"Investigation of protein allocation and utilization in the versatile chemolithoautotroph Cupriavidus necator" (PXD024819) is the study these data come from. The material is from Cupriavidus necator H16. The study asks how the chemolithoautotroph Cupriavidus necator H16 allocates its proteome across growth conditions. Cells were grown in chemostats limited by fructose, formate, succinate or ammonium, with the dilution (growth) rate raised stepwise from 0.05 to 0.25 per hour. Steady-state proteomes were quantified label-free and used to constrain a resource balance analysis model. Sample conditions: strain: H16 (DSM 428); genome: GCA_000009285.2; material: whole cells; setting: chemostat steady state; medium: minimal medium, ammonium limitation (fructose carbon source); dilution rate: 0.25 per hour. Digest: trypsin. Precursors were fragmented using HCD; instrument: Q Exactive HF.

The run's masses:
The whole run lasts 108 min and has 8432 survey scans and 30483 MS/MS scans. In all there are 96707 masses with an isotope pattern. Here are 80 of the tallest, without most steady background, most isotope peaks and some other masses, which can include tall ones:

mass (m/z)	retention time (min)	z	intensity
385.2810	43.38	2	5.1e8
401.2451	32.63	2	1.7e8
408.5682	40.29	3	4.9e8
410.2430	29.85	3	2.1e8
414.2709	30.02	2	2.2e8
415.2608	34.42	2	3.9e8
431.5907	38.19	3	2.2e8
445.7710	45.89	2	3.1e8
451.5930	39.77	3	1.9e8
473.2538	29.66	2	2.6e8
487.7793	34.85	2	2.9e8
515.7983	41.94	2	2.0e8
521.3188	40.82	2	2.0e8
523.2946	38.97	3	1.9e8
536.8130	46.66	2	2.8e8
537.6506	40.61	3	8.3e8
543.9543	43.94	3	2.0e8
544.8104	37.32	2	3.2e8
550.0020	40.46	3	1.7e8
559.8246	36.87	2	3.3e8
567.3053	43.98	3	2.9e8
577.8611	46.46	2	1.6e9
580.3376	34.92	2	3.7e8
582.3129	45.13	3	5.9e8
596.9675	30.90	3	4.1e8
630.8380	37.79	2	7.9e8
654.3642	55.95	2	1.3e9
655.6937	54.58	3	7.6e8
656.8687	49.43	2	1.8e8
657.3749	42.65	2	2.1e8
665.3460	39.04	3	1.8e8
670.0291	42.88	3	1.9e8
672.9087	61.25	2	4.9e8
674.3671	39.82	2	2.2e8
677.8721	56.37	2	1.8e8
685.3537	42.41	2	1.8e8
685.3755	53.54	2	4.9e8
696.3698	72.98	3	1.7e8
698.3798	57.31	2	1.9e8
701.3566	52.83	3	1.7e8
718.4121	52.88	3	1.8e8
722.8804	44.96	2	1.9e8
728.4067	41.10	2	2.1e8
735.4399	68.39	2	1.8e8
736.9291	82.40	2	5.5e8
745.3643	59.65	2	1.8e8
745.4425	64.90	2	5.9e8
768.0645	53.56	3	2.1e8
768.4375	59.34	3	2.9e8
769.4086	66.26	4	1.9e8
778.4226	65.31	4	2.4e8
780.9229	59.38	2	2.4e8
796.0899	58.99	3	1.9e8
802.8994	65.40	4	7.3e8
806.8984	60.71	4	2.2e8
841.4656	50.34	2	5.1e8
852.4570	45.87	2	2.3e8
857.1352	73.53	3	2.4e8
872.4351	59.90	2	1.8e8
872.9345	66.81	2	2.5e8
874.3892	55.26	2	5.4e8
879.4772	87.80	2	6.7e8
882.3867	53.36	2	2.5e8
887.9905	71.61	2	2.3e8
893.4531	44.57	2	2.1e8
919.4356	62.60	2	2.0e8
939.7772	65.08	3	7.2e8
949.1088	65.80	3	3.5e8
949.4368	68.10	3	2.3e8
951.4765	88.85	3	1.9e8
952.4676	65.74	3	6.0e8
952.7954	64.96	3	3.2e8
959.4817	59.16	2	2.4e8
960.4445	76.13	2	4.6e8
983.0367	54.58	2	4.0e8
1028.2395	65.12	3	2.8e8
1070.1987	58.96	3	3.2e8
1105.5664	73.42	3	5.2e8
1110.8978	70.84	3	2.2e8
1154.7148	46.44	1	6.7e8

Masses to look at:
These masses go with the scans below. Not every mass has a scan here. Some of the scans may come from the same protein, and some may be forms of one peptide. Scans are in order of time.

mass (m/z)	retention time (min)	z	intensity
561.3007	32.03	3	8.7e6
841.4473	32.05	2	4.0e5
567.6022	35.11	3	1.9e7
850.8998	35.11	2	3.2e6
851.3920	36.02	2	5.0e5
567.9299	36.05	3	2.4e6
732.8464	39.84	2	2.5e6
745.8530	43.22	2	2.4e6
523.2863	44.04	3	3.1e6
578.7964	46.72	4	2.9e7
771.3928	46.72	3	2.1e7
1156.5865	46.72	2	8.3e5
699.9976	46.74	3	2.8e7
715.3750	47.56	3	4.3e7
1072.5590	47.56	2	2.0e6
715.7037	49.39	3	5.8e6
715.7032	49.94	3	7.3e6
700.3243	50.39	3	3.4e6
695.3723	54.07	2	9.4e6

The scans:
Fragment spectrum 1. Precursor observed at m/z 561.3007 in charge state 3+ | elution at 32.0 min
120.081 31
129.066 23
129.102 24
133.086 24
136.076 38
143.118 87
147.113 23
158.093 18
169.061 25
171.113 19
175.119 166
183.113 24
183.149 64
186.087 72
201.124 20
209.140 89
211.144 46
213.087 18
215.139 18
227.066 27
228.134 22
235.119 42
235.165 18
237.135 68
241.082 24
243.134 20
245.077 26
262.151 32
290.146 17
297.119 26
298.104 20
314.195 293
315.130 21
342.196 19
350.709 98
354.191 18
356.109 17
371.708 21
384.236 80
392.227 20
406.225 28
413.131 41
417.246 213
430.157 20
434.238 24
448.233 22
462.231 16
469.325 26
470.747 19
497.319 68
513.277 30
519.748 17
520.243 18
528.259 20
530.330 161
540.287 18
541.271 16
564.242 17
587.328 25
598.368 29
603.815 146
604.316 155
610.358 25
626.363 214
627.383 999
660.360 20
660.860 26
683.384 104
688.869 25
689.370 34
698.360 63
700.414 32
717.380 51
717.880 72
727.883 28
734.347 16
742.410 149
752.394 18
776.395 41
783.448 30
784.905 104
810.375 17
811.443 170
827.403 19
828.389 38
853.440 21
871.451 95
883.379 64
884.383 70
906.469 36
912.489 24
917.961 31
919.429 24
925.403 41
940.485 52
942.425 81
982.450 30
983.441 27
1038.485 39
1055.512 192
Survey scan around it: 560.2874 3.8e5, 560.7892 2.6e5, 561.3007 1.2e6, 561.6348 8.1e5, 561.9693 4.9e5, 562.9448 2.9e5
Ion assignments: 158.093 (y1-NH3) | 175.119 (y1) | 183.149 (int PL-CO) | 186.087 (int GQ) | 211.144 (int PL) | 213.087 (int DP) | 215.139 (int IE-CO) | 227.066 (int ED-H2O) | 228.134 (b2) | 243.134 (int IE) | 245.077 (int ED) | 297.119 (int EGQ-H2O) | 314.195 (y5²⁺) | 315.130 (int EGQ) | 342.196 (b6²⁺) | 371.708 (y6²⁺) | 384.236 (b3) | 406.225 (b7²⁺) | 417.246 (y3) | 430.157 (int GQED) | 462.231 (b8-NH3²⁺) | 469.325 (a4) | 470.747 (b8²⁺) | 497.319 (b4) | 513.277 (int NRIE) | 519.748 (b9-NH3²⁺) | 528.259 (b9²⁺) | 530.330 (y4) | 598.368 (a5) | 610.358 (y5-NH3) | 626.363 (b5) | 627.383 (y5) | 683.384 (b6) | 727.883 (y12²⁺) | 742.410 (y6) | 776.395 (y13-NH3²⁺) | 783.448 (a7) | 784.905 (y13²⁺) | 811.443 (b7) | 853.440 (y7-H2O) | 871.451 (y7) | 912.489 (a8) | 940.485 (b8) | 1038.485 (b9-NH3) | 1055.512 (b9)
Leading candidate: INRIEGQEDPLLER (very strong, 99%)
Source protein: ABC-type transporter, periplasmic component: FeTfamily (H16_A0759, Q0KDL4)

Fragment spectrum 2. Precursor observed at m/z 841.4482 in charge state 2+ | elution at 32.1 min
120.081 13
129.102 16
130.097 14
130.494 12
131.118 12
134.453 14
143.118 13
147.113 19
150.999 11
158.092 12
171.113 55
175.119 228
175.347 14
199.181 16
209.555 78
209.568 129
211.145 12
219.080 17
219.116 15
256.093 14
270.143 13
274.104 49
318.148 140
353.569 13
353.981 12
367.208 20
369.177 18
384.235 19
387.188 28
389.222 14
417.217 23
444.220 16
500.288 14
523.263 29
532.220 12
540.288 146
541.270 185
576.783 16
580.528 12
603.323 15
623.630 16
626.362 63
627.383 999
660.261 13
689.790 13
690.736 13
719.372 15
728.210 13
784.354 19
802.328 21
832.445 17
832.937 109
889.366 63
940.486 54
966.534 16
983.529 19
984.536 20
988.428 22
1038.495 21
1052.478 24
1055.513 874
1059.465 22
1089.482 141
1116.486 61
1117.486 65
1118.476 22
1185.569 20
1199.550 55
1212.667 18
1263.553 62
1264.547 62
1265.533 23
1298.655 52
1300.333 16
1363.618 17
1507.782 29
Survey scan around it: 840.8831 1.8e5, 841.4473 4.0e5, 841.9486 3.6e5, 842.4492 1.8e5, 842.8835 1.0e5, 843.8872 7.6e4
Same neutral mass as scan 1, in a different charge state and at about the same time. Shared peaks include that scan's b3, b5, b8, b9, y1 and y5.
Ion assignments: 158.092 (y1-NH3) | 175.119 (y1) | 211.145 (int PL) | 367.208 (b3-NH3) | 384.235 (b3) | 576.783 (b10²⁺) | 626.362 (b5) | 627.383 (y5) | 719.372 (y12-NH3²⁺) | 832.445 (p-H2O²⁺) | 832.937 (p-NH3²⁺) | 940.486 (b8) | 1038.495 (b9-NH3) | 1055.513 (b9) | 1185.569 (y10) | 1298.655 (y11) | 1507.782 (b13)
Leading candidate: INRIEGQEDPLLER (very strong, 99%)
Source protein: ABC-type transporter, periplasmic component: FeTfamily (H16_A0759, Q0KDL4)

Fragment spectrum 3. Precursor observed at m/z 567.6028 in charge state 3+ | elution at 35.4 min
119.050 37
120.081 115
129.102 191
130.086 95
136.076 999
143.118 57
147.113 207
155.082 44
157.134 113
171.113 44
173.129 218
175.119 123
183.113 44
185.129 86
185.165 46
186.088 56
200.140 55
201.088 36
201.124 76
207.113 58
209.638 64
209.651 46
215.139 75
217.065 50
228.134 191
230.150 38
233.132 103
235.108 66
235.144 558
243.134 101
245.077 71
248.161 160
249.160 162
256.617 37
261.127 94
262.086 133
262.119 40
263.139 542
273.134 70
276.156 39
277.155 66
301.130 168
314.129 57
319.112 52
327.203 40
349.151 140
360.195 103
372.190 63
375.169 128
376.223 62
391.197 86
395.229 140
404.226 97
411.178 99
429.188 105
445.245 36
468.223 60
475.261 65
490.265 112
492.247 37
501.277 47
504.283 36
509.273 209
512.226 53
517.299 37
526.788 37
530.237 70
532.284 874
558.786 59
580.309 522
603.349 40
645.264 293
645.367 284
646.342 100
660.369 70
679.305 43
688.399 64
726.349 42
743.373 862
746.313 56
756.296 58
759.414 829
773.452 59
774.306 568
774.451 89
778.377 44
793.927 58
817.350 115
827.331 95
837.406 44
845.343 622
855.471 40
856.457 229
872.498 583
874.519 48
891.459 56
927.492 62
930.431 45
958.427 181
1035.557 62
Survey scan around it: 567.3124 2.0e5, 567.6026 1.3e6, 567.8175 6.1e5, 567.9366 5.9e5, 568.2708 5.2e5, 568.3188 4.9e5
Ion assignments: 120.081 (Imm-F) | 129.102 (y1-H2O) | 130.086 (y1-NH3) | 136.076 (Imm-Y) | 147.113 (y1) | 157.134 (int AL-CO) | 185.129 (int AL) | 186.088 (int AN) | 201.088 (int EA) | 207.113 (int YA-CO) | 230.150 (y2-H2O) | 235.108 (int YA) | 245.077 (int DE) | 248.161 (y2) | 249.160 (int LY-CO) | 256.617 (b4-H2O²⁺) | 262.119 (int NF) | 273.134 (a2) | 277.155 (int LY) | 301.130 (b2) | 314.129 (b5-H2O²⁺) | 349.151 (int YAN) | 372.190 (y6²⁺) | 395.229 (y3) | 411.178 (b3-H2O) | 429.188 (b3) | 492.247 (y4-NH3) | 509.273 (y4) | 512.226 (b4-H2O) | 530.237 (b4) | 580.309 (y5) | 645.264 (b5) | 726.349 (y6-NH3) | 743.373 (y6) | 746.313 (a6) | 756.296 (b6-H2O) | 774.306 (b6) | 817.350 (a7) | 827.331 (b7-H2O) | 845.343 (b7) | 856.457 (y7) | 927.492 (y8) | 930.431 (a8) | 958.427 (b8)
Leading candidate: HYQTDEALYANFTK (very strong, 99%)
Source protein: ABC-type transporter, periplasmic component: FeTfamily (H16_A0759, Q0KDL4)

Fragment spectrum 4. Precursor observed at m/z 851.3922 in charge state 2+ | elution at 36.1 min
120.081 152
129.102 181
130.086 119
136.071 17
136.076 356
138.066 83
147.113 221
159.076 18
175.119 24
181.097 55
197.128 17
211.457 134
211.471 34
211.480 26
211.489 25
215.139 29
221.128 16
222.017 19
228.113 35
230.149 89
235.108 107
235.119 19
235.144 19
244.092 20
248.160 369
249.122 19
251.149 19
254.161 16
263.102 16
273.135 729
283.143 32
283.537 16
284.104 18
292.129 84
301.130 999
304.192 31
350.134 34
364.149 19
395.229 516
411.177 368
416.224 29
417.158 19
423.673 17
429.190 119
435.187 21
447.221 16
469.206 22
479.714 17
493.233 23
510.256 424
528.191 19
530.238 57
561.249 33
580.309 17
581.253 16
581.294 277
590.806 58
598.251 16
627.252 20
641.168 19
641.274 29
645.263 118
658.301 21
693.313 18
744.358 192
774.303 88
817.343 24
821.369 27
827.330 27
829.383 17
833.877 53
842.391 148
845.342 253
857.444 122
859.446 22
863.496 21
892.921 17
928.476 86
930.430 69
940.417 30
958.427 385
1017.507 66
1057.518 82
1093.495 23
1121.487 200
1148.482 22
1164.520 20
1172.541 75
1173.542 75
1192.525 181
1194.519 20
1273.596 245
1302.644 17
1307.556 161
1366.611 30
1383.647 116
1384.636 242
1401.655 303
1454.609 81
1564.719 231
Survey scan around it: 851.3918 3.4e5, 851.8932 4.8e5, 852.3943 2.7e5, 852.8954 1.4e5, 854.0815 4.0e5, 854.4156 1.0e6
Relative to scan 3, the neutral mass is about 0.98 Da heavier. The peaks in common include scan 3's b4, b5, b6, b7, b8, y1, y2 and y3. Shifted by that mass: scan 3's y4 to 510.256, y5 to 581.294, y6 to 744.358, y7 to 857.444, y8 to 928.476.
Ion assignments: 120.081 (Imm-F) | 129.102 (y1-H2O) | 130.086 (y1-NH3) | 136.076 (Imm-Y) | 147.113 (y1) | 221.128 (int FT-CO) | 230.149 (y2-H2O) | 235.108 (int YA) | 248.160 (y2) | 249.122 (int FT) | 263.102 (int N(+0.98)F) | 273.135 (a2) | 292.129 (int YQ) | 301.130 (b2) | 350.134 (int YAN(+0.98)) | 364.149 (int N(+0.98)FT) | 395.229 (y3) | 411.177 (b3-H2O) | 417.158 (int TDEA) | 429.190 (b3) | 435.187 (int AN(+0.98)FT) | 479.714 (b8²⁺) | 493.233 (y4-NH3) | 510.256 (y4) | 530.238 (b4) | 561.249 (b9²⁺) | 581.294 (y5) | 627.252 (b5-H2O) | 645.263 (b5) | 744.358 (y6) | 774.303 (b6) | 817.343 (a7) | 827.330 (b7-H2O) | 842.391 (p-H2O²⁺) | 845.342 (b7) | 857.444 (y7) | 928.476 (y8) | 930.430 (a8) | 940.417 (b8-H2O) | 958.427 (b8) | 1057.518 (y9) | 1093.495 (a9) | 1121.487 (b9) | 1172.541 (y10) | 1173.542 (y10 M+1) | 1192.525 (b10) | 1273.596 (y11) | 1307.556 (b11) | 1383.647 (y12-H2O) | 1384.636 (y12-NH3) | 1401.655 (y12) | 1564.719 (y13)
Leading candidate: HYQTDEALYAN(+0.98)FTK (very strong, 99%)
Source protein: ABC-type transporter, periplasmic component: FeTfamily (H16_A0759, Q0KDL4)

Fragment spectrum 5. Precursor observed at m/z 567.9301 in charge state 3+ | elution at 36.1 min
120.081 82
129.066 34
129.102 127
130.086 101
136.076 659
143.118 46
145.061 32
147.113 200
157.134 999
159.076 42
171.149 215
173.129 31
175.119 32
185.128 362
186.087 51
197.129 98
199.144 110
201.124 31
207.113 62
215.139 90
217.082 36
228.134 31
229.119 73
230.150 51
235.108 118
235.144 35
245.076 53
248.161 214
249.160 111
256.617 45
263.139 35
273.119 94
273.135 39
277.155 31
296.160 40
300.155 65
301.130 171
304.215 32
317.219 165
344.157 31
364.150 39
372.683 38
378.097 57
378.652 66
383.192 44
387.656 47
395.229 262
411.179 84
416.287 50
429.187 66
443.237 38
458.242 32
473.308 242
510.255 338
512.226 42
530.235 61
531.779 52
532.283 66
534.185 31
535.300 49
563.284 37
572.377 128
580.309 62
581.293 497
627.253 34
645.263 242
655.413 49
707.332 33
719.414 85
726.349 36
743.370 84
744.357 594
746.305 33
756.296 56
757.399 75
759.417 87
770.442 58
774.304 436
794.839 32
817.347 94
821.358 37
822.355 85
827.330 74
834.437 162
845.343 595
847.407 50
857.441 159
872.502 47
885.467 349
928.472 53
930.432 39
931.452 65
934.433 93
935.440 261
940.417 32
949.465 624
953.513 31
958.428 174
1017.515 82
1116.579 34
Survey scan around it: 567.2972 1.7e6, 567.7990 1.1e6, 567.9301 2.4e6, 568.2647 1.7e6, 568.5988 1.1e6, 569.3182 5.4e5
The same neutral mass as scan 4, in a different charge state and at about the same time. Shared peaks include that scan's y1, y2, y3, y4, y5, y6, y7 and y8.
Ion assignments: 120.081 (Imm-F) | 129.102 (y1-H2O) | 130.086 (y1-NH3) | 136.076 (Imm-Y) | 147.113 (y1) | 157.134 (int AL-CO) | 185.128 (int AL) | 207.113 (int YA-CO) | 217.082 (int TD) | 230.150 (y2-H2O) | 235.108 (int YA) | 245.076 (int DE) | 248.161 (y2) | 249.160 (int LY-CO) | 256.617 (b4-H2O²⁺) | 273.135 (a2) | 277.155 (int LY) | 301.130 (b2) | 364.150 (int N(+0.98)FT) | 372.683 (y6²⁺) | 378.652 (b6-H2O²⁺) | 387.656 (b6²⁺) | 395.229 (y3) | 411.179 (b3-H2O) | 429.187 (b3) | 510.255 (y4) | 512.226 (b4-H2O) | 530.235 (b4) | 563.284 (y5-H2O) | 581.293 (y5) | 627.253 (b5-H2O) | 645.263 (b5) | 726.349 (y6-H2O) | 744.357 (y6) | 756.296 (b6-H2O) | 774.304 (b6) | 817.347 (a7) | 827.330 (b7-H2O) | 845.343 (b7) | 857.441 (y7) | 928.472 (y8) | 930.432 (a8) | 940.417 (b8-H2O) | 958.428 (b8)
Leading candidate: HYQTDEALYAN(+0.98)FTK (very strong, 99%)
Source protein: ABC-type transporter, periplasmic component: FeTfamily (H16_A0759, Q0KDL4)

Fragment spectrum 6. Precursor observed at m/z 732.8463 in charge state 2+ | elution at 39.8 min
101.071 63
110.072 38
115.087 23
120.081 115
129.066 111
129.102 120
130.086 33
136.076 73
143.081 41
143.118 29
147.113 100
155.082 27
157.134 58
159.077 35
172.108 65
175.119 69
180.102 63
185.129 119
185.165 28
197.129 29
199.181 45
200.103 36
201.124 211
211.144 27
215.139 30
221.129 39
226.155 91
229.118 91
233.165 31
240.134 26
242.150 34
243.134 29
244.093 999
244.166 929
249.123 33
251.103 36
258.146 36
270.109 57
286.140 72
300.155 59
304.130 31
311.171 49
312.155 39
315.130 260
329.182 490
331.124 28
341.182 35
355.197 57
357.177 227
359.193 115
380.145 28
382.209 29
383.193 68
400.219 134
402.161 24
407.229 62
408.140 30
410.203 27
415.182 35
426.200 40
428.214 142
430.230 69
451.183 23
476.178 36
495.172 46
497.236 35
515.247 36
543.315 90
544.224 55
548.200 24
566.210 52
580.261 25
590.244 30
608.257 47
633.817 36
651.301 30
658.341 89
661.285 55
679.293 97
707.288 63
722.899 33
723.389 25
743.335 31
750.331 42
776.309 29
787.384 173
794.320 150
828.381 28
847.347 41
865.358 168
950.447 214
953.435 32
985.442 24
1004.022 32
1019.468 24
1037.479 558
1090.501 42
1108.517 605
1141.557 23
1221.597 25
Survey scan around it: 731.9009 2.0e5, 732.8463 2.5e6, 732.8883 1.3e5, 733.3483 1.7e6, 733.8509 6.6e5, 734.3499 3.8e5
Ion assignments: 101.071 (a2) | 129.066 (b2) | 129.102 (y1-H2O) | 130.086 (y1-NH3) | 136.076 (Imm-Y) | 147.113 (y1) | 157.134 (int IA-CO) | 159.077 (int AS) | 185.129 (int IA) | 201.124 (int DI-CO) | 226.155 (y2-H2O) | 229.118 (int DI) | 244.093 (b3) | 244.166 (y2) | 251.103 (int SY) | 286.140 (int GDI) | 300.155 (int DIA) | 329.182 (a4) | 341.182 (y3-H2O) | 357.177 (b4) | 359.193 (y3) | 380.145 (int SYE) | 400.219 (a5) | 408.140 (int YED) | 410.203 (b5-H2O) | 415.182 (int DLAD) | 428.214 (b5) | 430.230 (y4) | 451.183 (int ASYE) | 495.172 (int SYED) | 497.236 (b6-H2O) | 515.247 (b6) | 543.315 (y5) | 658.341 (y6) | 787.384 (y7) | 950.447 (y8) | 1019.468 (y9-H2O) | 1037.479 (y9) | 1090.501 (y10-H2O) | 1108.517 (y10) | 1221.597 (y11)
Leading candidate: AGDIASYEDLADPK (very strong, 99%)
Source protein: ABC-type transporter, periplasmic component: FeTfamily (H16_A0759, Q0KDL4)

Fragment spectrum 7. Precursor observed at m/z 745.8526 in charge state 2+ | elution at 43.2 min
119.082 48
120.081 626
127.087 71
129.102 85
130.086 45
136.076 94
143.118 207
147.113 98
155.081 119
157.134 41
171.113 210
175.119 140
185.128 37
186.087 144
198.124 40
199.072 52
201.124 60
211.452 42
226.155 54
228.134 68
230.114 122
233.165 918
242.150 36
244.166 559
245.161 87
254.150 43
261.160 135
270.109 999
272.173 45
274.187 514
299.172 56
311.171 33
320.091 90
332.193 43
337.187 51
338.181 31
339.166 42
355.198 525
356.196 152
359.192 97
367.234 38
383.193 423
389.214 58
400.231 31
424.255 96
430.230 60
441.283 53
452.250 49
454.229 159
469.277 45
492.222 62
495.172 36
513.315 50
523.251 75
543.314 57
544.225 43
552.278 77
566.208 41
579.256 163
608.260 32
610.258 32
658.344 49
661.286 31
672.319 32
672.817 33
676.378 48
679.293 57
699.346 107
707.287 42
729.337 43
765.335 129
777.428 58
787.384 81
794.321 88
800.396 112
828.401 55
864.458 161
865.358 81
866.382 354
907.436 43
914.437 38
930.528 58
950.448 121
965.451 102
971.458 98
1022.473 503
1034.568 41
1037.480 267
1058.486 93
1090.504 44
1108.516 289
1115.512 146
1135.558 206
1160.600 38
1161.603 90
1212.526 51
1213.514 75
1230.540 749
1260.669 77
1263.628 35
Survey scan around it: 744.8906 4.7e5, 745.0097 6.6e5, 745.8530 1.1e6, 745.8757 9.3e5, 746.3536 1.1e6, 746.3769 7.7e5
Compared with scan 6, this peptide measures about 26.01 Da heavier. Shared peaks include that scan's y3, y4, y5, y6, y7, y8, y9 and y10. Shifted by that mass: that scan's b2 to 155.081, b3 to 270.109, b4 to 383.193, b5 to 454.229.
Ion assignments: 127.087 (a2) | 129.102 (y1-H2O) | 130.086 (y1-NH3) | 136.076 (Imm-Y) | 147.113 (y1) | 155.081 (b2) | 226.155 (y2-H2O) | 244.166 (y2) | 270.109 (b3) | 355.198 (a4) | 359.192 (y3) | 383.193 (b4) | 430.230 (y4) | 454.229 (b5) | 495.172 (int SYED) | 523.251 (b6-H2O) | 543.314 (y5) | 658.344 (y6) | 787.384 (y7) | 950.448 (y8) | 1037.480 (y9) | 1090.504 (y10-H2O) | 1108.516 (y10)
Leading candidate: (+26.02)-AGDIASYEDLADPK (strong, 90%)
Source protein: ABC-type transporter, periplasmic component: FeTfamily (H16_A0759, Q0KDL4)

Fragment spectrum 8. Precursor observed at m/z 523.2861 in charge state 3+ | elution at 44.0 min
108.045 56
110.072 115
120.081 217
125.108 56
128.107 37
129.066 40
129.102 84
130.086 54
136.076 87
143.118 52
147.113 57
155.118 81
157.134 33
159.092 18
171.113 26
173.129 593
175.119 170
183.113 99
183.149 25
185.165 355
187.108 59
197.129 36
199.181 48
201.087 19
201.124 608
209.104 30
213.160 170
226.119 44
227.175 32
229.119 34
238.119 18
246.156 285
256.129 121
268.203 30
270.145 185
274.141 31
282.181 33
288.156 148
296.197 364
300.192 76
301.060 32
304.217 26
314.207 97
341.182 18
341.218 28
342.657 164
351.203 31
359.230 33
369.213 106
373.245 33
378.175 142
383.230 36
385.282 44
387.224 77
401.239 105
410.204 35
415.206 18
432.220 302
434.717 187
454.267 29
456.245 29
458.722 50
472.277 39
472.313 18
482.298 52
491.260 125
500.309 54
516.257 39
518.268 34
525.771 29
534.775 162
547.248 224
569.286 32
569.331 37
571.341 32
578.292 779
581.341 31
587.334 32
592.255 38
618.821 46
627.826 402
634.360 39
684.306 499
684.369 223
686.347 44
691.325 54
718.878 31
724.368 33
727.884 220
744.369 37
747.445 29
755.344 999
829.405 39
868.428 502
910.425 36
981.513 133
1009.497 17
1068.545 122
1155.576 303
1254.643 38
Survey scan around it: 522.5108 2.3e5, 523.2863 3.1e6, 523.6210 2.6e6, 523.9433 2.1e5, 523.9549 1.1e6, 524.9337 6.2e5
Ion assignments: 110.072 (Imm-H) | 173.129 (a2) | 175.119 (y1) | 183.113 (b2-H2O) | 185.165 (int LV-CO) | 187.108 (int VS) | 199.181 (int LI-CO) | 201.087 (int EA) | 201.124 (b2) | 209.104 (int AH) | 213.160 (int LV) | 227.175 (int LI) | 246.156 (y2) | 256.129 (int VSS-H2O) | 270.145 (int SSL-H2O) | 274.141 (int VSS) | 282.181 (int SLV-H2O) | 288.156 (int SSL) | 296.197 (b3-H2O) | 300.192 (int SLV) | 314.207 (b3) | 342.657 (y6²⁺) | 378.175 (y7²⁺) | 387.224 (int SLVS) | 401.239 (int SSLI) | 432.220 (y4) | 434.717 (y8²⁺) | 472.313 (a5) | 482.298 (b5-H2O) | 491.260 (y9²⁺) | 500.309 (b5) | 525.771 (y10-H2O²⁺) | 534.775 (y10²⁺) | 547.248 (y5) | 569.286 (y11-H2O²⁺) | 569.331 (b6-H2O) | 578.292 (y11²⁺) | 618.821 (y12-H2O²⁺) | 627.826 (y12²⁺) | 684.306 (y6) | 684.369 (y13²⁺) | 718.878 (y14-H2O²⁺) | 727.884 (y14²⁺) | 755.344 (y7) | 868.428 (y8) | 981.513 (y9) | 1068.545 (y10) | 1155.576 (y11) | 1254.643 (y12)
Leading candidate: LSLVSSLIAHDGEAR (very strong, 99%)
Source protein: ABC-type transporter, periplasmic component: FeTfamily (H16_A0759, Q0KDL4)

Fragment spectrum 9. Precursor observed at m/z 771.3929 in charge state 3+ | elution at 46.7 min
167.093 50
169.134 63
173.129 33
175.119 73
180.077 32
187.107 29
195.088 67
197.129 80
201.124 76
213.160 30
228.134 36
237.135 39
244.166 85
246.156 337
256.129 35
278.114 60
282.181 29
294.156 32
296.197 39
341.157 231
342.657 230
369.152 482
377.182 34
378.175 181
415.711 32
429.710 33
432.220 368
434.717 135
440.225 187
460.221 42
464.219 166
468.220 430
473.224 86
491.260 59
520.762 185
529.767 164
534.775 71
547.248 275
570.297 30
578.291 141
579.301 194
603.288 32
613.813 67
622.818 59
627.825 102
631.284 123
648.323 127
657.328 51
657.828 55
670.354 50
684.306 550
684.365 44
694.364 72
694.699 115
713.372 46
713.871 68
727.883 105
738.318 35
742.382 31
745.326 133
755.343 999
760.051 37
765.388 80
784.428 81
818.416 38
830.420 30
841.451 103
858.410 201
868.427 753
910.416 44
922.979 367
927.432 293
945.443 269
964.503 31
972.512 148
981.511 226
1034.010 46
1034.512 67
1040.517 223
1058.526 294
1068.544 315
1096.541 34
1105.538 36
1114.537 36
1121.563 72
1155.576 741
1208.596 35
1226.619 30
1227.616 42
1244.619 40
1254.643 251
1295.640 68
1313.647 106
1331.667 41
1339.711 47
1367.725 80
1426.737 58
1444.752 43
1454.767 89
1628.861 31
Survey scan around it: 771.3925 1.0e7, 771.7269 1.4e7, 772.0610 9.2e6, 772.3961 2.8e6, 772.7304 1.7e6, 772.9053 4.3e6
Compared with scan 8, this peptide measures about 744.32 Da heavier. Shared peaks include that scan's y10, y10²⁺, y11, y11²⁺, y12, y12²⁺, y13²⁺ and y14²⁺. Shifted by that mass: scan 8's b2 to 945.443 (b9 here), b3 to 1058.526 (b10 here), b5 to 1244.619 (b12 here).
Ion assignments: 167.093 (int GH-CO) | 173.129 (int LS-CO) | 175.119 (y1) | 187.107 (int VS) | 195.088 (int GH) | 201.124 (int LS) | 213.160 (int LV) | 228.134 (int NL) | 237.135 (int HV) | 246.156 (y2) | 278.114 (int YN) | 294.156 (int GHV) | 341.157 (a4) | 342.657 (y6²⁺) | 369.152 (b4) | 377.182 (int VYN) | 378.175 (y7²⁺) | 429.710 (b8²⁺) | 432.220 (y4) | 434.717 (y8²⁺) | 440.225 (a5) | 464.219 (b9-H2O²⁺) | 468.220 (b5) | 473.224 (b9²⁺) | 491.260 (y9²⁺) | 520.762 (b10-H2O²⁺) | 529.767 (b10²⁺) | 534.775 (y10²⁺) | 547.248 (y5) | 570.297 (b11-H2O²⁺) | 578.291 (y11²⁺) | 579.301 (b11²⁺) | 603.288 (a6) | 613.813 (b12-H2O²⁺) | 622.818 (b12²⁺) | 627.825 (y12²⁺) | 631.284 (b6) | 657.328 (b13-H2O²⁺) | 657.828 (b13-H2O²⁺ M+1) | 684.306 (y6) | 684.365 (y13²⁺) | 694.364 (y19³⁺) | 694.699 (y19³⁺ M+1) | 713.372 (y20³⁺) | 713.871 (b14-H2O²⁺) | 727.883 (y14²⁺) | 738.318 (y7-NH3) | 742.382 (y21³⁺) | 745.326 (b7) | 755.343 (y7) | 765.388 (p-H2O³⁺) | 784.428 (y15²⁺) | 830.420 (a8) | 841.451 (y16²⁺) | 858.410 (b8) | 868.427 (y8) | 922.979 (y17²⁺) | 927.432 (b9-H2O) | 945.443 (b9) | 972.512 (y18²⁺) | 981.511 (y9) | 1034.010 (b20²⁺) | 1034.512 (b20²⁺ M+1) | 1040.517 (b10-H2O) | 1058.526 (b10) | 1068.544 (y10) | 1155.576 (y11) | 1226.619 (b12-H2O) | 1227.616 (b12-H2O M+1) | 1244.619 (b12) | 1254.643 (y12) | 1313.647 (b13-H2O) | 1331.667 (b13) | 1367.725 (y13) | 1426.737 (b14-H2O) | 1444.752 (b14) | 1454.767 (y14) | 1628.861 (b16)
Leading candidate: SSGHVYNLSLVSSLIAHDGEAR (very strong, 99%)
Source protein: ABC-type transporter, periplasmic component: FeTfamily (H16_A0759, Q0KDL4)

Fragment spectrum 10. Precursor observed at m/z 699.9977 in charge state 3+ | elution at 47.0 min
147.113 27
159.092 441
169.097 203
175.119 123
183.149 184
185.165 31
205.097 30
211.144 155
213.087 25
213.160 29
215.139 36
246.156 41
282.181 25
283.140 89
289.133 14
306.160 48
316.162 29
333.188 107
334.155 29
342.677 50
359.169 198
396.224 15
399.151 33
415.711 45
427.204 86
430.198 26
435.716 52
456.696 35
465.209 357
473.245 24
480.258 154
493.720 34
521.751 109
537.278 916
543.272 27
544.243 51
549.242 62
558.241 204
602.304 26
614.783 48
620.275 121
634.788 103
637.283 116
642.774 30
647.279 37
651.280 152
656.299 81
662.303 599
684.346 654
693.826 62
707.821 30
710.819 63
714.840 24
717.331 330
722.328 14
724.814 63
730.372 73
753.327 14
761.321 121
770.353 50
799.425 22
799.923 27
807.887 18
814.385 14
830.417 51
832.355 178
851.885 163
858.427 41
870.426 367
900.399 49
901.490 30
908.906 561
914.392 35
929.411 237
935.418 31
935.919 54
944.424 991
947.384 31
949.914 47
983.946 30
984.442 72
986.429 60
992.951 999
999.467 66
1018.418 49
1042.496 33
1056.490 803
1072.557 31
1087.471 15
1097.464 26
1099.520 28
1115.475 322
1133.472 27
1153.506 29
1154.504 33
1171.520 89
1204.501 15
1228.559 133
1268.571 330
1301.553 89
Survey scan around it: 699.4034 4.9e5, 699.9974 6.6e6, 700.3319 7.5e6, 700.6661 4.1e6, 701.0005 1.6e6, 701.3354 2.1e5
Ion assignments: 159.092 (Imm-W) | 169.097 (int PA) | 175.119 (y1) | 183.149 (a2) | 205.097 (int FG) | 211.144 (b2) | 213.087 (int DP) | 246.156 (y2) | 282.181 (b3) | 283.140 (int PAN) | 306.160 (int WF-CO) | 316.162 (y3-NH3) | 333.188 (y3) | 334.155 (int WF) | 342.677 (y6²⁺) | 396.224 (b4) | 399.151 (int PN(+0.98)GE) | 415.711 (b7²⁺) | 427.204 (y7-NH3²⁺) | 435.716 (y7²⁺) | 480.258 (y4) | 521.751 (b9²⁺) | 537.278 (y5) | 549.242 (int NYRD) | 602.304 (int PANYR) | 614.783 (b11²⁺) | 634.788 (y11²⁺) | 662.303 (y17³⁺) | 684.346 (y6) | 707.821 (b12²⁺) | 717.331 (int PANYRD) | 770.353 (y13²⁺) | 830.417 (b7) | 851.885 (y14²⁺) | 870.426 (y7) | 900.399 (y15-NH3²⁺) | 908.906 (y15²⁺) | 935.418 (y16-H2O²⁺) | 935.919 (y16-NH3²⁺) | 944.424 (y16²⁺) | 983.946 (y17-H2O²⁺) | 984.442 (y17-NH3²⁺) | 992.951 (y17²⁺) | 999.467 (y8) | 1042.496 (b9) | 1056.490 (y9) | 1099.520 (b10) | 1153.506 (y10-H2O) | 1154.504 (y10-H2O M+1) | 1171.520 (y10) | 1228.559 (b11) | 1268.571 (y11)
Leading candidate: IPANYRDPN(+0.98)GEWFGFSAR (very strong, 99%)
Source protein: ABC-type transporter, periplasmic component: FeTfamily (H16_A0759, Q0KDL4)

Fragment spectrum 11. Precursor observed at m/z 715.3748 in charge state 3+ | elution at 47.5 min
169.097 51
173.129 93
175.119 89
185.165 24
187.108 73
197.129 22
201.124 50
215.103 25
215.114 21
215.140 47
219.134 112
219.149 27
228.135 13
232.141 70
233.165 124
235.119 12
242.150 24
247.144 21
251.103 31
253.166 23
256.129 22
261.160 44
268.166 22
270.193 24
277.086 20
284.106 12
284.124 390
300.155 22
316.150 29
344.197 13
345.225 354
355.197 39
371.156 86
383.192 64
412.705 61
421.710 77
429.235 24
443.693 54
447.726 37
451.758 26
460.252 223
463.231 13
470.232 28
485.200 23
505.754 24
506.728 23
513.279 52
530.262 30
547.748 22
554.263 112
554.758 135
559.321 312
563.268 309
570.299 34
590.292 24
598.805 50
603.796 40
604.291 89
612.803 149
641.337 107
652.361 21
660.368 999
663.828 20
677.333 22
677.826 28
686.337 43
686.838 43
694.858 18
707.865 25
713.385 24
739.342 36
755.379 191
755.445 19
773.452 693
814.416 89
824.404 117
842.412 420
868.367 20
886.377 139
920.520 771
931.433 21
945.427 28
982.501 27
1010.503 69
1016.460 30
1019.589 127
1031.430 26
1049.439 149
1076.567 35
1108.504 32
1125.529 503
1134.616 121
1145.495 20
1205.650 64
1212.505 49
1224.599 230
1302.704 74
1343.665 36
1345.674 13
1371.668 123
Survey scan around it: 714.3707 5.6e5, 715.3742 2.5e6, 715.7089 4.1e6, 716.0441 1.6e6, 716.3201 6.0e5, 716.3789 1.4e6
Ion assignments: 169.097 (int PA) | 173.129 (int TV-CO) | 175.119 (y1) | 187.108 (int DV-CO) | 197.129 (int IT-H2O) | 201.124 (int TV) | 215.103 (int DV) | 215.114 (y2-NH3) | 215.140 (int IT) | 219.149 (int VF-CO) | 232.141 (y2) | 233.165 (int FI-CO) | 247.144 (int VF) | 253.166 (b2-NH3) | 256.129 (int SPA) | 261.160 (int FI) | 270.193 (b2) | 284.124 (int PAD) | 316.150 (int TVD) | 345.225 (y3) | 371.156 (int SPAD) | 383.192 (int PADV) | 412.705 (b8-H2O²⁺) | 421.710 (b8²⁺) | 429.235 (int ITVD) | 451.758 (y8-H2O²⁺) | 460.252 (y4) | 470.232 (b9²⁺) | 505.754 (b10²⁺) | 513.279 (b4) | 530.262 (int PADVF) | 554.263 (b11-H2O²⁺) | 554.758 (b11-NH3²⁺) | 559.321 (y5) | 563.268 (b11²⁺) | 570.299 (b5) | 603.796 (b12-H2O²⁺) | 604.291 (b12-NH3²⁺) | 612.803 (b12²⁺) | 641.337 (b6) | 660.368 (y6) | 677.333 (b13-H2O²⁺) | 677.826 (b13-NH3²⁺) | 686.337 (b13²⁺) | 686.838 (b13²⁺ M+1) | 755.379 (b7) | 755.445 (y7-H2O) | 773.452 (y7) | 814.416 (a8) | 824.404 (b8-H2O) | 842.412 (b8) | 920.520 (y8) | 982.501 (a10) | 1010.503 (b10) | 1019.589 (y9) | 1108.504 (b11-NH3) | 1125.529 (b11) | 1134.616 (y10) | 1205.650 (y11) | 1224.599 (b12) | 1302.704 (y12) | 1343.665 (a13) | 1371.668 (b13)
Leading candidate: IRNEGANSPADVFITVDIGR (very strong, 99%)
Source protein: ABC-type transporter, periplasmic component: FeTfamily (H16_A0759, Q0KDL4)

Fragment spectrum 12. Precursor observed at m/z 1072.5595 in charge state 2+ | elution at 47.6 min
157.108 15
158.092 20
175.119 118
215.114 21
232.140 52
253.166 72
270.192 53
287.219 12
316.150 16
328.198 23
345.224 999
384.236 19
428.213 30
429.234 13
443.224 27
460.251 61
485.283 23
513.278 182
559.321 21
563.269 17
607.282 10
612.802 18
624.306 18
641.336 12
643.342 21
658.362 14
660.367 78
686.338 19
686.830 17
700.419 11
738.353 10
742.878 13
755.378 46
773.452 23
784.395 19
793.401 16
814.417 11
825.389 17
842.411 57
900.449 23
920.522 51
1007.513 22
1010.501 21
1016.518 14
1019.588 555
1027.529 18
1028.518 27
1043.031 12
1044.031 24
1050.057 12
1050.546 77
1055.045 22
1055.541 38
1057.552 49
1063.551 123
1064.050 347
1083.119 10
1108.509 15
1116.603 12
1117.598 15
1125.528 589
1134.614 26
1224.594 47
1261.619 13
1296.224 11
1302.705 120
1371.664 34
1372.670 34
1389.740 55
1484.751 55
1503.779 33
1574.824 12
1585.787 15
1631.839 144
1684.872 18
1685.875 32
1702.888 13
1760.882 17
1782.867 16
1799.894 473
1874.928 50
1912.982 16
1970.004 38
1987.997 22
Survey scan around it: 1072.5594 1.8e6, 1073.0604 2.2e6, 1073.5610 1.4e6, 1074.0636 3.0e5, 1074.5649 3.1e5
The same neutral mass as scan 11, at another charge and at about the same time. Shared peaks include scan 11's y4, y5, y6, y7, y8, y9, y10 and y12.
Ion assignments: 157.108 (y1-H2O) | 158.092 (y1-NH3) | 175.119 (y1) | 215.114 (y2-NH3) | 232.140 (y2) | 253.166 (b2-NH3) | 270.192 (b2) | 316.150 (int TVD) | 328.198 (y3-NH3) | 345.224 (y3) | 384.236 (b3) | 429.234 (int ITVD) | 443.224 (y4-NH3) | 460.251 (y4) | 485.283 (a4) | 513.278 (b4) | 559.321 (y5) | 563.269 (b11²⁺) | 612.802 (b12²⁺) | 624.306 (b6-NH3) | 641.336 (b6) | 643.342 (y6-NH3) | 660.367 (y6) | 686.338 (b13²⁺) | 738.353 (b7-NH3) | 742.878 (b14²⁺) | 755.378 (b7) | 773.452 (y7) | 784.395 (b15-H2O²⁺) | 793.401 (b15²⁺) | 814.417 (a8) | 825.389 (b8-NH3) | 842.411 (b8) | 900.449 (b17²⁺) | 920.522 (y8) | 1010.501 (b10) | 1019.588 (y9) | 1063.551 (p-H2O²⁺) | 1064.050 (p-NH3²⁺) | 1108.509 (b11-NH3) | 1116.603 (y10-H2O) | 1117.598 (y10-NH3) | 1125.528 (b11) | 1134.614 (y10) | 1224.594 (b12) | 1302.705 (y12) | 1371.664 (b13) | 1372.670 (b13 M+1) | 1389.740 (y13) | 1484.751 (b14) | 1503.779 (y14) | 1574.824 (y15) | 1585.787 (b15) | 1631.839 (y16) | 1684.872 (b16) | 1685.875 (b16 M+1) | 1760.882 (y17) | 1782.867 (b17-NH3) | 1799.894 (b17) | 1874.928 (y18) | 1912.982 (b18) | 1970.004 (b19)
Leading candidate: IRNEGANSPADVFITVDIGR (very strong, 99%)
Source protein: ABC-type transporter, periplasmic component: FeTfamily (H16_A0759, Q0KDL4)

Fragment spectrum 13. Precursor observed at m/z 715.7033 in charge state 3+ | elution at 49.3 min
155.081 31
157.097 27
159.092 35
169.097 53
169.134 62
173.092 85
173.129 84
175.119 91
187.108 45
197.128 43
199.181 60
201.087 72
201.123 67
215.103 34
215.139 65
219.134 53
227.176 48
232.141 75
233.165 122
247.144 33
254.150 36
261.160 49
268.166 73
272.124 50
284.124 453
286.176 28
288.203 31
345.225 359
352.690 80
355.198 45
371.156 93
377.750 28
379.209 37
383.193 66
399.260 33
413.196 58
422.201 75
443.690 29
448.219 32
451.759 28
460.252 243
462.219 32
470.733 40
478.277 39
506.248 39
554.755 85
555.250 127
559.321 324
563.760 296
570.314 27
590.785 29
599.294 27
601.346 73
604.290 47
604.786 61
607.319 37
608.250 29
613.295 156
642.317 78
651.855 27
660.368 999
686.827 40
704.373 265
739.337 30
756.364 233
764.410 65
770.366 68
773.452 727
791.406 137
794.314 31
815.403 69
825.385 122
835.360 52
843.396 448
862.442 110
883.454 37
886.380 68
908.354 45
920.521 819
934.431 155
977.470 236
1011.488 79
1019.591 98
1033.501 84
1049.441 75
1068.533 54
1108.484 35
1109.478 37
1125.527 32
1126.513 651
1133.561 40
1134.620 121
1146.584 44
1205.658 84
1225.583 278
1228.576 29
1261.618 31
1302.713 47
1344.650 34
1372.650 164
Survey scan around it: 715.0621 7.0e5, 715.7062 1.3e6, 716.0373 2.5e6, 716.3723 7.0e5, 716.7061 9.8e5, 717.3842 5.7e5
Against scan 12, the neutral mass is about 0.98 Da heavier. Recurring here: scan 12's y4, y5, y6, y7, y8, y9, y10 and y12. Shifted by that mass: that scan's b6 to 642.317, b7 to 756.364, b8 to 843.396, b10 to 1011.488, b11 to 1126.513.
Ion assignments: 169.097 (int PA) | 173.129 (int TV-CO) | 175.119 (y1) | 187.108 (int DV-CO) | 197.128 (int IT-H2O) | 201.123 (int TV) | 215.103 (int DV) | 215.139 (int IT) | 232.141 (y2) | 233.165 (int FI-CO) | 247.144 (int VF) | 261.160 (int FI) | 284.124 (int PAD) | 345.225 (y3) | 371.156 (int SPAD) | 383.193 (int PADV) | 413.196 (b8-H2O²⁺) | 422.201 (b8²⁺) | 451.759 (y8-H2O²⁺) | 460.252 (y4) | 462.219 (b9-NH3²⁺) | 470.733 (b9²⁺) | 506.248 (b10²⁺) | 554.755 (b11-H2O²⁺) | 555.250 (b11-NH3²⁺) | 559.321 (y5) | 563.760 (b11²⁺) | 604.290 (b12-H2O²⁺) | 604.786 (b12-NH3²⁺) | 613.295 (b12²⁺) | 642.317 (b6) | 651.855 (y12²⁺) | 660.368 (y6) | 686.827 (b13²⁺) | 739.337 (b7-NH3) | 756.364 (b7) | 773.452 (y7) | 815.403 (a8) | 825.385 (b8-H2O) | 843.396 (b8) | 920.521 (y8) | 1011.488 (b10) | 1019.591 (y9) | 1109.478 (b11-NH3) | 1126.513 (b11) | 1134.620 (y10) | 1205.658 (y11) | 1225.583 (b12) | 1302.713 (y12) | 1344.650 (a13) | 1372.650 (b13)
Leading candidate: IRN(+0.98)EGANSPADVFITVDIGR (moderate, 80%) / something else (very weak, 20%)
Source protein: ABC-type transporter, periplasmic component: FeTfamily (H16_A0759, Q0KDL4), if the peptide is right

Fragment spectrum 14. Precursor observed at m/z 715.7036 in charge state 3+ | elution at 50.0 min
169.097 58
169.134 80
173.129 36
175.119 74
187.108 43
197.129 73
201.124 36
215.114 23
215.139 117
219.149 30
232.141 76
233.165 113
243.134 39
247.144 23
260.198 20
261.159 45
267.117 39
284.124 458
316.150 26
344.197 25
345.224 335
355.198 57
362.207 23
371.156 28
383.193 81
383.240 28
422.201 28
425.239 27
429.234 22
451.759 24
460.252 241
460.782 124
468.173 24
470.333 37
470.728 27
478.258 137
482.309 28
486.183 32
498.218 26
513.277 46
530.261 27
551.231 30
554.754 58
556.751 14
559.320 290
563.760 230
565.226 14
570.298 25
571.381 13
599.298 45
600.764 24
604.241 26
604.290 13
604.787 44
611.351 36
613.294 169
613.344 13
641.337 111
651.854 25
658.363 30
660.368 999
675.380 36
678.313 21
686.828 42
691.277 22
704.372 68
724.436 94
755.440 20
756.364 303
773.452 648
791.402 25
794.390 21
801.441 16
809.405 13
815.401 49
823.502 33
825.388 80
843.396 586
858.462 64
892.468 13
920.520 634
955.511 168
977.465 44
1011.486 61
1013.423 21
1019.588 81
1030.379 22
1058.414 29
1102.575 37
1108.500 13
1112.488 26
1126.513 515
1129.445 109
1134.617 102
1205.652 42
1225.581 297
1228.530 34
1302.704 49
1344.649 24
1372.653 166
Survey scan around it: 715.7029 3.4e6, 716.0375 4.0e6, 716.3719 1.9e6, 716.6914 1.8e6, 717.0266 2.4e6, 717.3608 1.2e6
Compared with scan 12, this peptide measures about 0.98 Da heavier. Shared peaks include that scan's y4, y5, y6, y7, y8, y9, y10 and y12. Shifted by that mass, divided by the ion's charge: that scan's b7 to 756.364, b8 to 843.396, b10 to 1011.486, b11 to 1126.513, b11²⁺ to 563.760.
Ion assignments: 169.097 (int PA) | 173.129 (int TV-CO) | 175.119 (y1) | 197.129 (int IT-H2O) | 201.124 (int TV) | 215.114 (y2-NH3) | 215.139 (int IT) | 219.149 (int VF-CO) | 232.141 (y2) | 233.165 (int FI-CO) | 247.144 (int VF) | 261.159 (int FI) | 284.124 (int PAD) | 316.150 (int TVD) | 344.197 (int FIT-H2O) | 345.224 (y3) | 362.207 (int FIT) | 371.156 (int AN(+0.98)SP) | 383.193 (int PADV) | 422.201 (b8²⁺) | 429.234 (int ITVD) | 451.759 (y8-H2O²⁺) | 460.252 (y4) | 470.728 (b9²⁺) | 513.277 (b4) | 530.261 (int PADVF) | 554.754 (b11-H2O²⁺) | 559.320 (y5) | 563.760 (b11²⁺) | 570.298 (b5) | 604.290 (b12-H2O²⁺) | 604.787 (b12-NH3²⁺) | 613.294 (b12²⁺) | 613.344 (a6) | 641.337 (b6) | 651.854 (y12²⁺) | 660.368 (y6) | 678.313 (b13-NH3²⁺) | 686.828 (b13²⁺) | 755.440 (y7-H2O) | 756.364 (b7) | 773.452 (y7) | 815.401 (a8) | 825.388 (b8-H2O) | 843.396 (b8) | 920.520 (y8) | 1011.486 (b10) | 1019.588 (y9) | 1108.500 (b11-H2O) | 1126.513 (b11) | 1134.617 (y10) | 1205.652 (y11) | 1225.581 (b12) | 1302.704 (y12) | 1344.649 (a13) | 1372.653 (b13)
Leading candidate: IRNEGAN(+0.98)SPADVFITVDIGR (very strong, 99%)
Source protein: ABC-type transporter, periplasmic component: FeTfamily (H16_A0759, Q0KDL4)

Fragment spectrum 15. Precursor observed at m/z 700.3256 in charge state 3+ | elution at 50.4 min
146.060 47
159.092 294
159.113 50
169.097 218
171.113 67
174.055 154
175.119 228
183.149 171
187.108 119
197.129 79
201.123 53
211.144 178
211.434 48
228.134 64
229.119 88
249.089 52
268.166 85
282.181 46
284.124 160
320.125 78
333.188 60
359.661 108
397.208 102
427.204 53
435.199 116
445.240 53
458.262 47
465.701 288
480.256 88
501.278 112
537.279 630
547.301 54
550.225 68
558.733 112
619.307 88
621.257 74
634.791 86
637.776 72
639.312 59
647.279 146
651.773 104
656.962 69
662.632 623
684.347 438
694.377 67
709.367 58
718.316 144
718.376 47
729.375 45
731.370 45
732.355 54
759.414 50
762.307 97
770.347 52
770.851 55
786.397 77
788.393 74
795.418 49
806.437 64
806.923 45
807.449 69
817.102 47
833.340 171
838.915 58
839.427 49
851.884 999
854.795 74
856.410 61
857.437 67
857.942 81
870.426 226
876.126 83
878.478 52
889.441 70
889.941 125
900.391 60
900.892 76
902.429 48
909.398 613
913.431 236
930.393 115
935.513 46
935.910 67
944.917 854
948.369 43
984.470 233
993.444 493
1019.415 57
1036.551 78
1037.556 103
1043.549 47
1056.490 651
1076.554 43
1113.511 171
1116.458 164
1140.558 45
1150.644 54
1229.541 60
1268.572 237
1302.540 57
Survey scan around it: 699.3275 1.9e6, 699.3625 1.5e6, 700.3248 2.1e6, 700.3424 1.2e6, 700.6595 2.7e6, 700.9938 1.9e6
Relative to scan 10, this peptide measures about 0.98 Da heavier. Recurring here: scan 10's y5, y6, y7, y9, y11, y11²⁺, y13²⁺ and y14²⁺. Moved by the same mass, divided by the ion's charge: scan 10's b4 to 397.208, b11 to 1229.541, y15²⁺ to 909.398, y16²⁺ to 944.917, y17²⁺ to 993.444.
Ion assignments: 159.092 (Imm-W) | 169.097 (int PA) | 175.119 (y1) | 183.149 (a2) | 211.144 (b2) | 282.181 (b3) | 284.124 (int PAN(+0.98)) | 333.188 (y3) | 397.208 (b4) | 427.204 (y7-NH3²⁺) | 435.199 (int N(+0.98)YR) | 480.256 (y4) | 537.279 (y5) | 550.225 (int N(+0.98)YRD) | 634.791 (y11²⁺) | 662.632 (y17³⁺) | 684.347 (y6) | 718.316 (int PAN(+0.98)YRD) | 770.347 (y13²⁺) | 770.851 (y13²⁺ M+1) | 851.884 (y14²⁺) | 870.426 (y7) | 900.391 (y15-H2O²⁺) | 900.892 (y15-NH3²⁺) | 909.398 (y15²⁺) | 935.910 (y16-H2O²⁺) | 944.917 (y16²⁺) | 993.444 (y17²⁺) | 1056.490 (y9) | 1229.541 (b11) | 1268.572 (y11)
Leading candidate: IPAN(+0.98)YRDPN(+0.98)GEWFGFSAR (very strong, 99%)
Source protein: ABC-type transporter, periplasmic component: FeTfamily (H16_A0759, Q0KDL4)

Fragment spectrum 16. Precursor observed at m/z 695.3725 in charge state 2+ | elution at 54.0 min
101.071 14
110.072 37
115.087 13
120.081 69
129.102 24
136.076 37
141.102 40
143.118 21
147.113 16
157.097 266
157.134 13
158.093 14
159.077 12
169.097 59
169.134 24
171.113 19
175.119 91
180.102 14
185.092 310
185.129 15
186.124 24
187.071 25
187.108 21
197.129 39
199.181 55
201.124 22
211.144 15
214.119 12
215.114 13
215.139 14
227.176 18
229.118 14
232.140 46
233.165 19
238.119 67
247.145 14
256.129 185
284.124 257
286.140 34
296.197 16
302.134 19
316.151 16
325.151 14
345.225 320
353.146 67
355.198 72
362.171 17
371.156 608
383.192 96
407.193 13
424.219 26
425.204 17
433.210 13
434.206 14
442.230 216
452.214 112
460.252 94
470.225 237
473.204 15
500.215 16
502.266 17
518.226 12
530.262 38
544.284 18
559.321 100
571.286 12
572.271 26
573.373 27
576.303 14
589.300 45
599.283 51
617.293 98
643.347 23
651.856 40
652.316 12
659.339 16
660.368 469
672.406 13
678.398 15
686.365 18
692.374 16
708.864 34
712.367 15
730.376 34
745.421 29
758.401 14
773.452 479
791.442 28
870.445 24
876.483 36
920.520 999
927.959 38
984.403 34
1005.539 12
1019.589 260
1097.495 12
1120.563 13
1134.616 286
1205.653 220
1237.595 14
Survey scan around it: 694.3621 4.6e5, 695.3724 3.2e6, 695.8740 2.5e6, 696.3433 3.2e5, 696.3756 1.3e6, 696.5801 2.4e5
Relative to scan 11, this peptide measures about 754.37 Da lighter. The peaks in common include that scan's y4, y5, y6, y7, y8, y9, y10 and y11. Shifted by that mass: scan 11's b10 to 256.129 (b3 here), b11 to 371.156 (b4 here), b12 to 470.225 (b5 here), b13 to 617.293 (b6 here).
Ion assignments: 120.081 (Imm-F) | 141.102 (int PA-CO) | 143.118 (int IG-CO) | 157.097 (a2) | 158.093 (y1-NH3) | 159.077 (int AD-CO) | 169.097 (int PA) | 171.113 (int IG) | 175.119 (y1) | 185.092 (b2) | 187.071 (int AD) | 197.129 (int IT-H2O) | 201.124 (int TV) | 215.114 (y2-NH3) | 215.139 (int IT) | 229.118 (int DI) | 232.140 (y2) | 238.119 (b3-H2O) | 247.145 (int VF) | 256.129 (b3) | 284.124 (int PAD) | 286.140 (int ADV) | 316.151 (int TVD) | 345.225 (y3) | 353.146 (b4-H2O) | 362.171 (int DVF) | 371.156 (b4) | 383.192 (int PADV) | 433.210 (int ADVF) | 442.230 (a5) | 452.214 (b5-H2O) | 460.252 (y4) | 470.225 (b5) | 530.262 (int PADVF) | 559.321 (y5) | 589.300 (a6) | 599.283 (b6-H2O) | 617.293 (b6) | 643.347 (y6-NH3) | 651.856 (y12²⁺) | 660.368 (y6) | 686.365 (p-H2O²⁺) | 712.367 (b7-H2O) | 730.376 (b7) | 773.452 (y7) | 920.520 (y8) | 1019.589 (y9) | 1134.616 (y10) | 1205.653 (y11)
Leading candidate: SPADVFITVDIGR (very strong, 99%)
Source protein: ABC-type transporter, periplasmic component: FeTfamily (H16_A0759, Q0KDL4)

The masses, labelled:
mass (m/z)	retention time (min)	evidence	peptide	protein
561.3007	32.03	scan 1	INRIEGQEDPLLER	ABC-type transporter, periplasmic component: FeTfamily (Q0KDL4)
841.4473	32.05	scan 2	INRIEGQEDPLLER	ABC-type transporter, periplasmic component: FeTfamily (Q0KDL4)
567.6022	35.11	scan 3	HYQTDEALYANFTK	ABC-type transporter, periplasmic component: FeTfamily (Q0KDL4)
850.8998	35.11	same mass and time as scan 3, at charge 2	HYQTDEALYANFTK	ABC-type transporter, periplasmic component: FeTfamily (Q0KDL4)
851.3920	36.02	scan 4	HYQTDEALYAN(+0.98)FTK	ABC-type transporter, periplasmic component: FeTfamily (Q0KDL4)
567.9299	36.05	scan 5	HYQTDEALYAN(+0.98)FTK	ABC-type transporter, periplasmic component: FeTfamily (Q0KDL4)
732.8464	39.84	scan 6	AGDIASYEDLADPK	ABC-type transporter, periplasmic component: FeTfamily (Q0KDL4)
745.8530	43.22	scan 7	(+26.02)-AGDIASYEDLADPK	ABC-type transporter, periplasmic component: FeTfamily (Q0KDL4)
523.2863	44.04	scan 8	LSLVSSLIAHDGEAR	ABC-type transporter, periplasmic component: FeTfamily (Q0KDL4)
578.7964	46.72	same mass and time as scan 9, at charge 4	SSGHVYNLSLVSSLIAHDGEAR	ABC-type transporter, periplasmic component: FeTfamily (Q0KDL4)
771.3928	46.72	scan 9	SSGHVYNLSLVSSLIAHDGEAR	ABC-type transporter, periplasmic component: FeTfamily (Q0KDL4)
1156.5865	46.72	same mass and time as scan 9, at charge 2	SSGHVYNLSLVSSLIAHDGEAR	ABC-type transporter, periplasmic component: FeTfamily (Q0KDL4)
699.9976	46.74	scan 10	IPANYRDPN(+0.98)GEWFGFSAR	ABC-type transporter, periplasmic component: FeTfamily (Q0KDL4)
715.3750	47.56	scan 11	IRNEGANSPADVFITVDIGR	ABC-type transporter, periplasmic component: FeTfamily (Q0KDL4)
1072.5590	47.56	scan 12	IRNEGANSPADVFITVDIGR	ABC-type transporter, periplasmic component: FeTfamily (Q0KDL4)
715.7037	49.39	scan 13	IRN(+0.98)EGANSPADVFITVDIGR (uncertain)	ABC-type transporter, periplasmic component: FeTfamily (Q0KDL4), if the peptide is right
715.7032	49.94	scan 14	IRNEGAN(+0.98)SPADVFITVDIGR	ABC-type transporter, periplasmic component: FeTfamily (Q0KDL4)
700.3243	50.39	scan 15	IPAN(+0.98)YRDPN(+0.98)GEWFGFSAR	ABC-type transporter, periplasmic component: FeTfamily (Q0KDL4)
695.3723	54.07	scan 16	SPADVFITVDIGR	ABC-type transporter, periplasmic component: FeTfamily (Q0KDL4)

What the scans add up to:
- Scans 1, 2, 3, 4, 5, 6, 7, 8, 9, 10, 11, 12, 14, 15 and 16: 8 peptides of ABC-type transporter, periplasmic component: FeTfamily (H16_A0759, Q0KDL4). These scans cover residues 38-51, 57-90, 112-129, 142-155 and 164-185 of its 345 residues. Scan 13 may belong here too.